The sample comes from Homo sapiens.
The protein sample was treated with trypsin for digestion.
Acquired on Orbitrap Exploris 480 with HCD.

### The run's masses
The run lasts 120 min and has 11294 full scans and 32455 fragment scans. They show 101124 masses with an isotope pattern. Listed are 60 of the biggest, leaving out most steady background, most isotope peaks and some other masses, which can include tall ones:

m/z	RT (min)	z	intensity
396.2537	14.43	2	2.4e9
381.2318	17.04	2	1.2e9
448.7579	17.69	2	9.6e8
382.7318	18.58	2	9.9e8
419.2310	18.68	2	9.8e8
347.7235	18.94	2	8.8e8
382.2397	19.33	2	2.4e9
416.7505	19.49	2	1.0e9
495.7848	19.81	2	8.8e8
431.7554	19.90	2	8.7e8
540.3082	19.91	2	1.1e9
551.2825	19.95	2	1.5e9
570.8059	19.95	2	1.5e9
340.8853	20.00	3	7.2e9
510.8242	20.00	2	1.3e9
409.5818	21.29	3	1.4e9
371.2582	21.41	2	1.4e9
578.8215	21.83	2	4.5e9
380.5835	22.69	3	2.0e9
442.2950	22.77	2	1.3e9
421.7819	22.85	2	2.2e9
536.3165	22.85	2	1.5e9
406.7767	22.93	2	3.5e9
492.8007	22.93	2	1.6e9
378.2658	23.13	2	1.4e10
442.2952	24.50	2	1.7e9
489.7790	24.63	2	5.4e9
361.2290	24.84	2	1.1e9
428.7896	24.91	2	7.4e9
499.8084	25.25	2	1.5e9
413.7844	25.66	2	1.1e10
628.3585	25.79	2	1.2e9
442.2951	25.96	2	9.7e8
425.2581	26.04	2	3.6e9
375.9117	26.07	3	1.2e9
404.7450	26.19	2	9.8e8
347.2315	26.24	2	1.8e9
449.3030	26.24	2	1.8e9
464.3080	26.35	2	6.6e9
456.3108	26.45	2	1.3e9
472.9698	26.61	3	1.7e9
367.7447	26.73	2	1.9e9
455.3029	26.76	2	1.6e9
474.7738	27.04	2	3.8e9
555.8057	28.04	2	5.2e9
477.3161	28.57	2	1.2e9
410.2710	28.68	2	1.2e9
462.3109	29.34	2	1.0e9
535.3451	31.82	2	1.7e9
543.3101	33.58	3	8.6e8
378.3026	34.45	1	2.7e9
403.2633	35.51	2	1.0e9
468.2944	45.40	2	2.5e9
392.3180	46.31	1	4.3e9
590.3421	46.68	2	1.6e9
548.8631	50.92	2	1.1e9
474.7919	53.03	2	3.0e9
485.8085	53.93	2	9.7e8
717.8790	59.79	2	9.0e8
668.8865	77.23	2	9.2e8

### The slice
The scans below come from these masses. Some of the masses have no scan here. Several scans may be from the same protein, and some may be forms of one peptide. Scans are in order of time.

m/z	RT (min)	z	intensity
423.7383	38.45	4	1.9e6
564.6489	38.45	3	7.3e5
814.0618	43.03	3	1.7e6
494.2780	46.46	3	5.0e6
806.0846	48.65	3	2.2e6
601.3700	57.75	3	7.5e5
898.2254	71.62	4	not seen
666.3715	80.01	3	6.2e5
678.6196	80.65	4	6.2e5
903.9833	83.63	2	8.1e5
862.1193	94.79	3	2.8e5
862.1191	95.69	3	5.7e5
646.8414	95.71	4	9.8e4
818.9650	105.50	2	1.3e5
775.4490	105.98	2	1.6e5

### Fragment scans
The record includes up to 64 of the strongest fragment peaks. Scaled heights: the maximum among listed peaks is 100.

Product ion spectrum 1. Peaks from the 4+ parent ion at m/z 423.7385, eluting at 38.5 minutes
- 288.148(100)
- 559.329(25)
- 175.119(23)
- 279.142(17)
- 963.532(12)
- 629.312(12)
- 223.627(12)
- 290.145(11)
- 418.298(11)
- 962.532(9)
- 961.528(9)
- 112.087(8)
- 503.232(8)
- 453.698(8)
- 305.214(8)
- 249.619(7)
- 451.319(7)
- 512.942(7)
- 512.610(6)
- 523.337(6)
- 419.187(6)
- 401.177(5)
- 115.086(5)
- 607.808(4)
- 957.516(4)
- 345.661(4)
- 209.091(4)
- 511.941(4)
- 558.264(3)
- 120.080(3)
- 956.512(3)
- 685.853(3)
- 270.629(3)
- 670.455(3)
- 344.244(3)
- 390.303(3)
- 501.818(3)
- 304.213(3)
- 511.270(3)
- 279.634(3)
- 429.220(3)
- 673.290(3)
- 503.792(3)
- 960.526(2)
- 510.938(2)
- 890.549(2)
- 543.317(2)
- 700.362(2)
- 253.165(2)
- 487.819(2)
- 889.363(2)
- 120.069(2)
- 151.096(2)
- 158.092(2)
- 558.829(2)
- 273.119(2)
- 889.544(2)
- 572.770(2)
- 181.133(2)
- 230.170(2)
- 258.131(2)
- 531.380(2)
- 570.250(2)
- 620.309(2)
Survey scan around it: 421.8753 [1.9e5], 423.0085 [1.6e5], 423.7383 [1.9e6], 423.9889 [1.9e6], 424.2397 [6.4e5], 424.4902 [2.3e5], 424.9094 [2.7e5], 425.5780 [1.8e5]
Putative peptide: (+304.21)-LLRVSEDERDR
Probability correct: 0.99
Protein: Isoform 6 of Tropomyosin alpha-1 chain (TPM1, P09493-6)
Annotation:
112.087  immonium R-NH3
158.092  y1-NH3
175.119  y1
223.627  y3++
273.119  y2-NH3
279.142  y4-H2O++
279.634  y4-NH3++
288.148  y4++
290.145  y2
305.214  whole tag
344.244  b3++
345.661  y5++
390.303  a1
401.177  y6-H2O++
418.298  b1
429.220  y3-NH3
453.698  y7++
501.818  b6++
503.232  y8++
531.380  b2
558.264  y4-NH3
559.329  b7++
572.770  y9-NH3++
629.312  y10-NH3++
670.455  b3-NH3
673.290  y5-NH3
889.363  y7-NH3

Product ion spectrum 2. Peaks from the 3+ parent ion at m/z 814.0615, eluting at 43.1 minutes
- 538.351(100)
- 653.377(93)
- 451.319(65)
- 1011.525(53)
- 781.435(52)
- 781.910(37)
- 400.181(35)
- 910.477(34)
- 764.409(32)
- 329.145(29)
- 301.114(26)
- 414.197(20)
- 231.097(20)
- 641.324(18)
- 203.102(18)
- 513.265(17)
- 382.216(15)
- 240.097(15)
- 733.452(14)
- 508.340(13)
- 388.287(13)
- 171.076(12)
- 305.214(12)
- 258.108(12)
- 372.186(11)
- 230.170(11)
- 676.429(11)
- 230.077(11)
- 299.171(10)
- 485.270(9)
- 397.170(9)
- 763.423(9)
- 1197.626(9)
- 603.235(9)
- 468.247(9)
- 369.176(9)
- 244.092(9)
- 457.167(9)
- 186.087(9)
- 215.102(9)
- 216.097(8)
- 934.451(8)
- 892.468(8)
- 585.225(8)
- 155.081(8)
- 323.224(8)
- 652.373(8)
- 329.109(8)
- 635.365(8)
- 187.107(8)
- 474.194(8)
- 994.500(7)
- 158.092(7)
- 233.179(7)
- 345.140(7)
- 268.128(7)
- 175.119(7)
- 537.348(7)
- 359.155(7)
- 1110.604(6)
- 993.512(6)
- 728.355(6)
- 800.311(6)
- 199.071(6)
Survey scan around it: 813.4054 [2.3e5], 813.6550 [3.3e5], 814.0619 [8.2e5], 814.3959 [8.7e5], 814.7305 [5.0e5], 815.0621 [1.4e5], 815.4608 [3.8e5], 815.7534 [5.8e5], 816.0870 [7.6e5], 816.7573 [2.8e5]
Putative peptide: VDNALQSGNSQESVTEQDSK(+304.21)
Probability correct: 0.99
Protein: Immunoglobulin kappa constant (IGKC, P01834) (or a close relative)
Annotation:
158.092  int(NA-CO)
186.087  int(NA)
187.107  a2
203.102  int(TE-CO)
215.102  b2
216.097  int(QS)
230.077  int(DN)
231.097  int(TE)
240.097  int(QE-H2O)
244.092  int(QD)
258.108  int(QE)
299.171  int(NAL)
301.114  int(DNA)
305.214  whole tag
329.145  b3
345.140  int(SQE)
359.155  int(TEQ)
372.186  a4
382.216  y4-H2O++
400.181  b4
414.197  int(DNAL)
451.319  y1
485.270  a5
513.265  b5
538.351  y2
635.365  y3-H2O
641.324  b6
653.377  y3
728.355  b7
763.423  y4-H2O
764.409  y4-NH3
781.435  y4
892.468  y5-H2O
910.477  y5
993.512  y6-H2O
994.500  y6-NH3
1011.525  y6
1197.626  y8

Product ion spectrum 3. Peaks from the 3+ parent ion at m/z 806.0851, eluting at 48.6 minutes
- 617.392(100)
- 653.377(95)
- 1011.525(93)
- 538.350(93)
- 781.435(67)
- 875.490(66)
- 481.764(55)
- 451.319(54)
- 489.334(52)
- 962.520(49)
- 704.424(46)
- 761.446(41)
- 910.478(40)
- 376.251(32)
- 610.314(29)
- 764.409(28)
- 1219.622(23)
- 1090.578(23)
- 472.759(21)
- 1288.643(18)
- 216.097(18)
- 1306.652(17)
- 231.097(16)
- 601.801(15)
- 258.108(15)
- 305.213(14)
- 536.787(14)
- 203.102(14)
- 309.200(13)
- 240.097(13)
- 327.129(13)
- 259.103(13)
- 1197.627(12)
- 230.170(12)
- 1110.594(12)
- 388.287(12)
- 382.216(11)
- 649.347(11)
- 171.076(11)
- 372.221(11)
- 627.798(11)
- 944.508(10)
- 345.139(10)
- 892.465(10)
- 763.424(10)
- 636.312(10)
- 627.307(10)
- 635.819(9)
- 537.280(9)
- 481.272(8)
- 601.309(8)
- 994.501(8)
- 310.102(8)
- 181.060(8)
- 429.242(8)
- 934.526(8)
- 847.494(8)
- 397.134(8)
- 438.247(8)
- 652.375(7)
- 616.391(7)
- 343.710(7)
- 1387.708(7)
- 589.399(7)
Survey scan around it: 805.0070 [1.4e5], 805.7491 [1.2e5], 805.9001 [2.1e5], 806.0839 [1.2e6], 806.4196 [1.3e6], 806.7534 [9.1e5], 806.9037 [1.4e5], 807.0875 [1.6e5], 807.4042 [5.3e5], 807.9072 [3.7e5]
Against scan 2, this peptide measures about 23.93 Da lighter. The peaks in common include that scan's y1, y2, y3, y4, y5, y6 and y8. Shifted by that mass: scan 2's b4 to 376.251 (b1 here), b5 to 489.334 (b2 here), b6 to 617.392 (b3 here), b7 to 704.424 (b4 here).
Putative peptide: (+304.21)-ALQSGNSQESVTEQDSK(+304.21)
Probability correct: 0.99
Protein: Immunoglobulin kappa constant (IGKC, P01834) (or a close relative)
Annotation:
203.102  int(TE-CO)
216.097  int(QS)
231.097  int(TE)
240.097  int(QE-H2O)
258.108  int(QE)
259.103  int(SGN)
305.213  whole tag
327.129  int(SQE-H2O)
345.139  int(SQE)
376.251  b1
382.216  y4-H2O++
451.319  y1
489.334  b2
538.350  y2
589.399  a3
617.392  b3
653.377  y3
704.424  b4
761.446  b5
763.424  y4-H2O
764.409  y4-NH3
781.435  y4
847.494  a6
875.490  b6
892.465  y5-H2O
910.478  y5
934.526  a7
944.508  b7-H2O
962.520  b7
994.501  y6-NH3
1011.525  y6
1090.578  b8
1110.594  y7
1197.627  y8
1219.622  b9
1288.643  b10-H2O
1306.652  b10
1387.708  b11-H2O

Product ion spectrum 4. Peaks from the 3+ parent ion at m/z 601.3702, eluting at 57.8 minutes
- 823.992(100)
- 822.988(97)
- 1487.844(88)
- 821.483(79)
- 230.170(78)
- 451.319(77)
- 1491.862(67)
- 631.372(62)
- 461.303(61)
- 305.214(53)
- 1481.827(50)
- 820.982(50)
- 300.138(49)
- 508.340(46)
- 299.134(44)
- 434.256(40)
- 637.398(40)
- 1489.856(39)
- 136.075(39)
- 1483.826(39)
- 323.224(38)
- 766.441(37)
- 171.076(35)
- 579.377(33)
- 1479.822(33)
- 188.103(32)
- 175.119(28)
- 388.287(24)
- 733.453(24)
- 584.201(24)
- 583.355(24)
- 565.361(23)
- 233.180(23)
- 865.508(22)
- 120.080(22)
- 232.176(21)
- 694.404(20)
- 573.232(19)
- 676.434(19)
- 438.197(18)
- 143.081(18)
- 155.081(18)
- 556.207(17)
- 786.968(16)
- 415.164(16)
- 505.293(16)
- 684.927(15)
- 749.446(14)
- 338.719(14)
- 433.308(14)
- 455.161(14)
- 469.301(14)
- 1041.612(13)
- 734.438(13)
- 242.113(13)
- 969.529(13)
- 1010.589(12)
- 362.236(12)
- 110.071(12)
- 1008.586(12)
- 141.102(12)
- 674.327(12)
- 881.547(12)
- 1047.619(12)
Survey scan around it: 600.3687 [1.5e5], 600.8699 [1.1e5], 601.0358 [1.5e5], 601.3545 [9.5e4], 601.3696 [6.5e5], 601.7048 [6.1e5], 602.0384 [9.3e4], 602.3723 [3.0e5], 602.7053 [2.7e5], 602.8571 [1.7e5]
Putative peptide: (+304.21)-EAK(+304.21)VQ(+0.98)WK(+304.21)
Probability correct: 0.90
Protein: Immunoglobulin kappa constant (IGKC, P01834) (or a close relative)
Annotation:
305.214  whole tag
433.308  y1-H2O
434.256  b1
451.319  y1
469.301  b3++
505.293  b2
583.355  b5++
637.398  y2
684.927  y6++
766.441  y3
865.508  y4

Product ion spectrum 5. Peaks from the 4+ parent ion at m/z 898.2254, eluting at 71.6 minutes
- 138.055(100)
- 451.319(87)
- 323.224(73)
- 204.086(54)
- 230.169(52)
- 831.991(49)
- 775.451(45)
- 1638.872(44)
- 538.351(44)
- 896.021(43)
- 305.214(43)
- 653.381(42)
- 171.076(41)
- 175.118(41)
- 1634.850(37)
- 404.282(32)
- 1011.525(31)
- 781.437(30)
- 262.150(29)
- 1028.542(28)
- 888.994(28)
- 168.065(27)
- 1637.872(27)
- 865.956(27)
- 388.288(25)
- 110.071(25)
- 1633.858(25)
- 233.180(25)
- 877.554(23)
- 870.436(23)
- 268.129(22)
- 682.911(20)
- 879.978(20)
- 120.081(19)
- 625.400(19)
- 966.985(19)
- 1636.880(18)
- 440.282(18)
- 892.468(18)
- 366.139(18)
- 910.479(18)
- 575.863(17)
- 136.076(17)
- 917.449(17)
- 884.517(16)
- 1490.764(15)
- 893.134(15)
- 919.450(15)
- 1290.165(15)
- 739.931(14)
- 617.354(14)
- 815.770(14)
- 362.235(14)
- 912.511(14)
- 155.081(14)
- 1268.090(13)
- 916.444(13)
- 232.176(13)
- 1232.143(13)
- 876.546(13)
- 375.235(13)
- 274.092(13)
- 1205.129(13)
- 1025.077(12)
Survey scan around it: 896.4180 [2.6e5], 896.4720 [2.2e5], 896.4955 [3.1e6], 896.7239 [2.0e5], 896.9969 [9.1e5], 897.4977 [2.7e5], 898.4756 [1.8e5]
Relative to scan 2, this peptide measures about 1149.71 Da heavier. The peaks in common include that scan's y1, y2, y3, y4, y5 and y6.
Putative peptide: (+304.21)-VQWK(+304.21)VDNALQSGNSQESVTEQDSK(+304.21)
Probability correct: 0.99
Protein: Immunoglobulin kappa constant (IGKC, P01834) (or a close relative)
Annotation:
305.214  whole tag
404.282  b1
451.319  y1
538.351  y2
575.863  b4++
625.400  b5++
653.381  y3
682.911  b6++
739.931  b7++
775.451  b8++
781.437  y4
831.991  b9++
892.468  y5-H2O
896.021  b10++
910.479  y5
1011.525  y6
1025.077  b13++
1232.143  b17-NH3++

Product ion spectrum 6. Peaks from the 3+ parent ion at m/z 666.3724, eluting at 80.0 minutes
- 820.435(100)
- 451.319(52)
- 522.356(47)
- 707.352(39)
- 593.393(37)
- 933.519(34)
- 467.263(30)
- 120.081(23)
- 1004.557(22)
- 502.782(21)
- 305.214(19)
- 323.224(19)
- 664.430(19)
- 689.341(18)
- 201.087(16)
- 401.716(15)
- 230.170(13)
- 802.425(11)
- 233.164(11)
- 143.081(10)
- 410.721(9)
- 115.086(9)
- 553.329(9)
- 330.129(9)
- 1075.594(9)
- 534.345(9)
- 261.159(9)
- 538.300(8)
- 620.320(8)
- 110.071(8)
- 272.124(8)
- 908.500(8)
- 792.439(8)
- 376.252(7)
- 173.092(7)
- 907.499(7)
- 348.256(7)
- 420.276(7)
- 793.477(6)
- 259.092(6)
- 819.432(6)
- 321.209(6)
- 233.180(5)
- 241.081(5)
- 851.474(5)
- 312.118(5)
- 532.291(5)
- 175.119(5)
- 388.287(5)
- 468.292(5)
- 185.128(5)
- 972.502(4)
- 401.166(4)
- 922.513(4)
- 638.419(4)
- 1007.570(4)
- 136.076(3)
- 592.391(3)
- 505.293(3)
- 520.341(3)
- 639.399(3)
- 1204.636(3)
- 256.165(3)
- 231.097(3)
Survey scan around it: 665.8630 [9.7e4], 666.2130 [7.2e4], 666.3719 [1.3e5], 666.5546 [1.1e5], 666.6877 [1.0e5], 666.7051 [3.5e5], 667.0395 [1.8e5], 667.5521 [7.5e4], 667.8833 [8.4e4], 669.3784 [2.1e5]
Putative peptide: (+304.21)-AEDSLLAAEEAAAK(+304.21)
Probability correct: 0.99
Protein: Isoform 6 of Tropomyosin alpha-1 chain (TPM1, P09493-6)
Annotation:
115.086  int(AA-CO)
143.081  int(AA)
173.092  int(AE-CO)
185.128  int(LA)
201.087  int(AE)
231.097  int(EE-CO)
241.081  int(EE-H2O)
256.165  int(LAA)
259.092  int(EE)
272.124  int(AAE)
305.214  whole tag
312.118  int(AEE-H2O)
330.129  int(AEE)
348.256  a1
376.252  b1
401.166  int(AAEE)
451.319  y1
505.293  b2
522.356  y2
593.393  y3
620.320  b3
664.430  y4
689.341  b4-H2O
707.352  b4
792.439  a5
793.477  y5
802.425  b5-H2O
820.435  b5
922.513  y6
933.519  b6
1004.557  b7
1075.594  b8
1204.636  b9

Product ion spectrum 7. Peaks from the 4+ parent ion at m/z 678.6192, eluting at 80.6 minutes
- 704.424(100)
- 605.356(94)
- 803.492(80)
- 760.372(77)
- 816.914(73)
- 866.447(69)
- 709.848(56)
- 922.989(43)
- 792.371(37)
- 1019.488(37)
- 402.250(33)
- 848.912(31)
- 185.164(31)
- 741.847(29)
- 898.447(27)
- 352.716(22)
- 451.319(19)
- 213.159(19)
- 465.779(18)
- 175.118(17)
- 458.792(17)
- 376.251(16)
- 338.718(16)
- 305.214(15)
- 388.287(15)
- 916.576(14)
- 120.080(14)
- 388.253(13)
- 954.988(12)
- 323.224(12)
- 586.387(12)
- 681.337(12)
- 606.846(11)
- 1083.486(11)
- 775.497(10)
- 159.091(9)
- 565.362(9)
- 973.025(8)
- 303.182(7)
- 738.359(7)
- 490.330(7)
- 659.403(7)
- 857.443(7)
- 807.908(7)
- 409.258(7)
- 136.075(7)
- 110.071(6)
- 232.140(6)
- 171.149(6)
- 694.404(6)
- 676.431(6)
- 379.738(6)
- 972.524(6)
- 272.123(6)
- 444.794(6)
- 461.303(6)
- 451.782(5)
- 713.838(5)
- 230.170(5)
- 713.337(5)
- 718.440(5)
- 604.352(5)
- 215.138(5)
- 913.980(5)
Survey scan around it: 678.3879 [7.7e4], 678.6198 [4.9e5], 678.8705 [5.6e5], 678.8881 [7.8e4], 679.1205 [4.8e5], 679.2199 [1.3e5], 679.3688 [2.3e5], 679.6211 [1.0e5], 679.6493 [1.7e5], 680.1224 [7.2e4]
Putative peptide: K(+304.21)GDVVIVLTGWRP(+15.99)GSGFTNTMR
Probability correct: 0.80
Next best: K(+304.21)GDVVIVLTGWRPGSGFTNTM(+15.99)R (confidence 0.15)
Protein: Pyruvate kinase PKM (PKM, P14618)
Annotation (first sequence):
120.080  immonium F
159.091  immonium W
175.118  y1
185.164  int(VI-CO)
213.159  int(VI)
215.138  int(LT)
272.123  int(GDV)
303.182  b3++
305.214  whole tag
352.716  b4++
402.250  b5++
458.792  b6++
490.330  b2
605.356  b3
676.431  a4
704.424  b4
713.337  y12++
713.838  y12++ M+1
741.847  y13++
775.497  a5
792.371  y14++
803.492  b5
848.912  y15++
898.447  y16++
916.576  b6
954.988  y17++
1083.486  y10

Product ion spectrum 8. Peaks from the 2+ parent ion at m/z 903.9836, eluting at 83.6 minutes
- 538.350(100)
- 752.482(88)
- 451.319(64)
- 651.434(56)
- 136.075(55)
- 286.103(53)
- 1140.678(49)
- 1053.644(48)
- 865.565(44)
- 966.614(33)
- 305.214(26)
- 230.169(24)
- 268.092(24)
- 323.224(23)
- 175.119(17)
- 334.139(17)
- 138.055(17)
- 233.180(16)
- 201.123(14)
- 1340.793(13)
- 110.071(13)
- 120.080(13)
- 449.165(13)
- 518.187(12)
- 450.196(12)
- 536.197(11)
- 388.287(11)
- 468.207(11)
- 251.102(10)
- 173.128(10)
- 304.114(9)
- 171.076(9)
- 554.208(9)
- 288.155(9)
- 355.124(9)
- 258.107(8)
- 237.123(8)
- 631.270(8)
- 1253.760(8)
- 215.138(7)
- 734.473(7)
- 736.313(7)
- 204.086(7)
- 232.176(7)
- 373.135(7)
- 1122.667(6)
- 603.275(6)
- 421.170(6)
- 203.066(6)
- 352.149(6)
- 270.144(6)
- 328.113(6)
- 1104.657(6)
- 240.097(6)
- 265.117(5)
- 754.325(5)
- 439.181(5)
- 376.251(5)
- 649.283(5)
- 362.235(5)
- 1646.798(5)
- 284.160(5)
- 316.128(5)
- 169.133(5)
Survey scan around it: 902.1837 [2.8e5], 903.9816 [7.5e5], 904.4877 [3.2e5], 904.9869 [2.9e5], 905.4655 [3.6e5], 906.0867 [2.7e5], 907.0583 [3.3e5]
Putative peptide: DSTYSLSSTLTLSK(+304.21)
Probability correct: 0.99
Protein: Immunoglobulin kappa constant (IGKC, P01834) (or a close relative)
Annotation:
136.075  immonium Y
173.128  int(SL-CO)
201.123  int(SL)
203.066  b2
215.138  int(TL)
237.123  int(TY-CO)
251.102  int(YS)
265.117  int(TY)
270.144  int(SLS-H2O)
286.103  b3-H2O
288.155  int(SLS)
304.114  b3
305.214  whole tag
334.139  int(STY-H2O)
352.149  int(STY)
439.181  int(STYS)
449.165  b4-H2O
451.319  y1
536.197  b5-H2O
538.350  y2
554.208  b5
649.283  b6-H2O
651.434  y3
734.473  y4-H2O
736.313  b7-H2O
752.482  y4
754.325  b7
865.565  y5
966.614  y6
1053.644  y7
1122.667  y8-H2O
1140.678  y8
1253.760  y9
1340.793  y10

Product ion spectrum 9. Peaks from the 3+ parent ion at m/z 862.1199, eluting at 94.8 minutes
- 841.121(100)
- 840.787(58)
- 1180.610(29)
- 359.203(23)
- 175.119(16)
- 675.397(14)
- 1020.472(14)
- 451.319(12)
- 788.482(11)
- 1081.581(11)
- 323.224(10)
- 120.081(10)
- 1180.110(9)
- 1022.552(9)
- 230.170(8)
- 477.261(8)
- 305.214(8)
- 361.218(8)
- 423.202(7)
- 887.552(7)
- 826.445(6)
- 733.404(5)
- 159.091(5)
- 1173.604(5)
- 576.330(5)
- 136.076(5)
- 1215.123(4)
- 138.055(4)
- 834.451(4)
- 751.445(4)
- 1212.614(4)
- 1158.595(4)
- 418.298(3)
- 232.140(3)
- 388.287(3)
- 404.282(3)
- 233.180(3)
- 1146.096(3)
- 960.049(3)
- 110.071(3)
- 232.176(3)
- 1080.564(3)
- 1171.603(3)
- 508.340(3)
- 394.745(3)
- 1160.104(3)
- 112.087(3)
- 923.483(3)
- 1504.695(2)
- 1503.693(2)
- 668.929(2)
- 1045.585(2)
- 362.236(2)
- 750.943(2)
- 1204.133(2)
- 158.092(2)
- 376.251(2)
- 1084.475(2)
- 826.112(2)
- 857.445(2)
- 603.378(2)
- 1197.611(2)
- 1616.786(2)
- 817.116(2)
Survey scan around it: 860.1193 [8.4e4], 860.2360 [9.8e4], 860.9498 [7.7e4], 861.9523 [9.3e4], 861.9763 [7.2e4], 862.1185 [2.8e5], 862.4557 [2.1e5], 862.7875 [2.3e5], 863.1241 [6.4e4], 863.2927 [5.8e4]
Putative peptide: (+304.21)-GDVVIVLTGWRPGSGFTN(+0.98)TM(+15.99)R
Probability correct: 0.85
Protein: Pyruvate kinase PKM (PKM, P14618)
Annotation:
112.087  immonium R-NH3
120.081  immonium F
158.092  y1-NH3
159.091  immonium W
175.119  y1
305.214  whole tag
359.203  y3-CH4SO
362.236  b1
423.202  y3
477.261  b2
576.330  b3
675.397  b4
750.943  b11++
751.445  b11++ M+1
788.482  b5
840.787  precursor-CH4SO+++
841.121  precursor-CH4SO+++ M+1
887.552  b6
1020.472  y10-CH4SO
1081.581  b18++
1084.475  y10

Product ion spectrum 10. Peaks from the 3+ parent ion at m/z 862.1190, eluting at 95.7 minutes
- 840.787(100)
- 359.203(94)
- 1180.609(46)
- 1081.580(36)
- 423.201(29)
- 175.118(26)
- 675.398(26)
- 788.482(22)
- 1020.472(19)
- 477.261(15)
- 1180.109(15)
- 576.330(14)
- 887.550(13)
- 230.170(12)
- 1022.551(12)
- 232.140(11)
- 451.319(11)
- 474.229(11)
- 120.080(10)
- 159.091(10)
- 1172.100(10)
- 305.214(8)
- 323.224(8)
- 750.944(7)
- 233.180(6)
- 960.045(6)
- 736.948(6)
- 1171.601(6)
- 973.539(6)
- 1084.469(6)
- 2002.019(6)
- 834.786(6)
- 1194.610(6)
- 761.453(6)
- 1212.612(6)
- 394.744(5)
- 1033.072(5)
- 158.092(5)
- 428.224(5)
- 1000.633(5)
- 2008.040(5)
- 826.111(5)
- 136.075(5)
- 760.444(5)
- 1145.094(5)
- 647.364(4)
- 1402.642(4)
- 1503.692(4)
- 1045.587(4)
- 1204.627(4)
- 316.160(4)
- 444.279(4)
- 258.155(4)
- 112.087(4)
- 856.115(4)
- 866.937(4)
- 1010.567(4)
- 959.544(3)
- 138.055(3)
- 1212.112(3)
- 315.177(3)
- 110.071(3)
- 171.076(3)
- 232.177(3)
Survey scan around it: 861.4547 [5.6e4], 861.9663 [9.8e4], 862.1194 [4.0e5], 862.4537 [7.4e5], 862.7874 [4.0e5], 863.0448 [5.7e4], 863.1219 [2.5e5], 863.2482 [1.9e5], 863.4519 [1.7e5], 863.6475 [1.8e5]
Same precursor as scan 9. The peaks in common include that scan's b4, b5, b6, b11++, b18++, y1, y3 and y10.
Putative peptide: (+304.21)-GDVVIVLTGWRPGSGFTN(+0.98)TM(+15.99)R
Probability correct: 0.98
Protein: Pyruvate kinase PKM (PKM, P14618)
Annotation:
112.087  immonium R-NH3
120.080  immonium F
158.092  y1-NH3
159.091  immonium W
175.118  y1
258.155  y2-CH4SO
305.214  whole tag
359.203  y3-CH4SO
423.201  y3
474.229  y4-CH4SO
477.261  b2
576.330  b3
675.398  b4
750.944  b11++
788.482  b5
840.787  precursor-CH4SO+++
856.115  precursor-H2O+++
887.550  b6
973.539  b16++
1000.633  b7
1020.472  y10-CH4SO
1081.580  b18++
1084.469  y10

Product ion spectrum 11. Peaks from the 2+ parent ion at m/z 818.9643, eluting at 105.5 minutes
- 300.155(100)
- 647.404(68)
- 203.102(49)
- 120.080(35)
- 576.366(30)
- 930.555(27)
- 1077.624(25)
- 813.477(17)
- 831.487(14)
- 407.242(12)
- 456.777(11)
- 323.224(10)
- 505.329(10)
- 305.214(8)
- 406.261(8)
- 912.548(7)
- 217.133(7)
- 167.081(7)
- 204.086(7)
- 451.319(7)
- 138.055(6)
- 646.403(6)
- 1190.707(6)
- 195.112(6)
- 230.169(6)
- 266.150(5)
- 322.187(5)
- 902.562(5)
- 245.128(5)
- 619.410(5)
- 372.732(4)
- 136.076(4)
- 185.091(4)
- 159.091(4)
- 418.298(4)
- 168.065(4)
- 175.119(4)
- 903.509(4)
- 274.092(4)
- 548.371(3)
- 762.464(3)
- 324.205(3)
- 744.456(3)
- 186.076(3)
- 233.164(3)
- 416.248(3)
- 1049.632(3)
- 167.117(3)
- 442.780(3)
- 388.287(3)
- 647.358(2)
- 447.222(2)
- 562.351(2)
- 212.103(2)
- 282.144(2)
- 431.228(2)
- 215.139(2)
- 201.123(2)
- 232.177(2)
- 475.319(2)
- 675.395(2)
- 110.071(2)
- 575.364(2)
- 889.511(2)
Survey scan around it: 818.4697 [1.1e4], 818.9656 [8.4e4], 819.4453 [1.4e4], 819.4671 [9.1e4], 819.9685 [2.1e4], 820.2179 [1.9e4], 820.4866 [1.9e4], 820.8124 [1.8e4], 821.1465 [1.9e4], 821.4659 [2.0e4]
Putative peptide: (+304.21)-TVAAPSVFIFPPS
Probability correct: 0.99
Protein: Immunoglobulin kappa constant (IGKC, P01834) (or a close relative)
Annotation:
120.080  immonium F
167.117  int(PP-CO)
185.091  y2-H2O
195.112  int(PP)
203.102  y2
217.133  int(FP-CO)
245.128  int(FP)
282.144  y3-H2O
300.155  y3
305.214  whole tag
406.261  b1
431.228  int(PSVF)
447.222  y4
505.329  b2
548.371  a3
576.366  b3
619.410  a4
647.404  b4
744.456  b5
813.477  b6-H2O
831.487  b6
902.562  a7
912.548  b7-H2O
930.555  b7
1049.632  a8
1077.624  b8
1190.707  b9

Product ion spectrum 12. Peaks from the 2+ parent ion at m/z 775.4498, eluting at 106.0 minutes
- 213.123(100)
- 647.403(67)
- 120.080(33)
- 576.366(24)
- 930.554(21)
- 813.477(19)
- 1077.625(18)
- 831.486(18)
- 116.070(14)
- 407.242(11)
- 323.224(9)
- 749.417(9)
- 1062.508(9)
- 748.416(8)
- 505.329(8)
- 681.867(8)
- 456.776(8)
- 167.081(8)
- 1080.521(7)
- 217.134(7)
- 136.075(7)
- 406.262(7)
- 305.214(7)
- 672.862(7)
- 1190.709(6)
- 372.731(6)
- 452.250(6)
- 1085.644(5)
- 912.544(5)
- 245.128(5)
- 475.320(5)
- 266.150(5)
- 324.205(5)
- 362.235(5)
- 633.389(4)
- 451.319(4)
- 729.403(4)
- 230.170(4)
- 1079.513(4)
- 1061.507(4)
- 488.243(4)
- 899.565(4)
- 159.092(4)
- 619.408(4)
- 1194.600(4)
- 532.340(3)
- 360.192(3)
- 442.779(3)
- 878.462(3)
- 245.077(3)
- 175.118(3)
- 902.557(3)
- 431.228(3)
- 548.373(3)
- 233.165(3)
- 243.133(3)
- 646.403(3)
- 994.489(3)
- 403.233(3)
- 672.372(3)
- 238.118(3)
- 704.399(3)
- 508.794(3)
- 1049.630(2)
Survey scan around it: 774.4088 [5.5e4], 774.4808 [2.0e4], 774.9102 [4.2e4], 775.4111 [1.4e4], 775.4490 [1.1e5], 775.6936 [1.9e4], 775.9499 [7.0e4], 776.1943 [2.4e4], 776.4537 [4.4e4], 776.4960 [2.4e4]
Relative to scan 11, this peptide measures about 87.03 Da lighter. Shared peaks include scan 11's b1, b2, b3, b4, b6, b7, b8 and b9. Shifted by that mass: that scan's y2 to 116.070 (y1 here), y3 to 213.123 (y2 here), y4 to 360.192 (y3 here).
Putative peptide: (+304.21)-TVAAPSVFIFPP
Probability correct: 0.99
Protein: Immunoglobulin kappa constant (IGKC, P01834) (or a close relative)
Annotation:
116.070  y1
120.080  immonium F
213.123  y2
217.134  int(FP-CO)
245.128  int(FP)
305.214  whole tag
360.192  y3
406.262  b1
431.228  int(PSVF)
505.329  b2
548.373  a3
576.366  b3
619.408  a4
647.403  b4
813.477  b6-H2O
831.486  b6
902.557  a7
912.544  b7-H2O
930.554  b7
1049.630  a8
1077.625  b8
1190.709  b9

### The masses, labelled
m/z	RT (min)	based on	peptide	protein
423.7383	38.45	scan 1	(+304.21)-LLRVSEDERDR	TPM1
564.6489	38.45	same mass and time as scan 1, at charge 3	(+304.21)-LLRVSEDERDR	TPM1
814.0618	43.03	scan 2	VDNALQSGNSQESVTEQDSK(+304.21)	IGKC (or a close relative)
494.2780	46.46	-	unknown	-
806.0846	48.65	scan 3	(+304.21)-ALQSGNSQESVTEQDSK(+304.21)	IGKC (or a close relative)
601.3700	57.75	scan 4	(+304.21)-EAK(+304.21)VQ(+0.98)WK(+304.21)	IGKC (or a close relative)
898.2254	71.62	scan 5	(+304.21)-VQWK(+304.21)VDNALQSGNSQESVTEQDSK(+304.21)	IGKC (or a close relative)
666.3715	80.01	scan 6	(+304.21)-AEDSLLAAEEAAAK(+304.21)	TPM1
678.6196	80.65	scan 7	K(+304.21)GDVVIVLTGWRP(+15.99)GSGFTNTMR (site uncertain)	PKM
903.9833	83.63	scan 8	DSTYSLSSTLTLSK(+304.21)	IGKC (or a close relative)
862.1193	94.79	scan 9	(+304.21)-GDVVIVLTGWRPGSGFTN(+0.98)TM(+15.99)R	PKM
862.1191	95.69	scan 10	(+304.21)-GDVVIVLTGWRPGSGFTN(+0.98)TM(+15.99)R	PKM
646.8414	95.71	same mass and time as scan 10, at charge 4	(+304.21)-GDVVIVLTGWRPGSGFTN(+0.98)TM(+15.99)R	PKM
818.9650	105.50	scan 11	(+304.21)-TVAAPSVFIFPPS	IGKC (or a close relative)
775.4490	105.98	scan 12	(+304.21)-TVAAPSVFIFPP	IGKC (or a close relative)

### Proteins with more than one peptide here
- Scans 1 and 6: 2 peptides of Isoform 6 of Tropomyosin alpha-1 chain (TPM1, P09493-6). These scans cover residues 49-59 and 67-80 of its 284 residues.
- Scans 2, 3, 4, 5, 8, 11 and 12: 7 peptides of Immunoglobulin kappa constant (IGKC, P01834). These scans cover residues 2-14 and 36-76 of its 107 residues. Each could also come from a close relative.
- Scans 7, 9 and 10: 2 peptides of Pyruvate kinase PKM (PKM, P14618). These scans cover residues 505-526 of its 531 residues.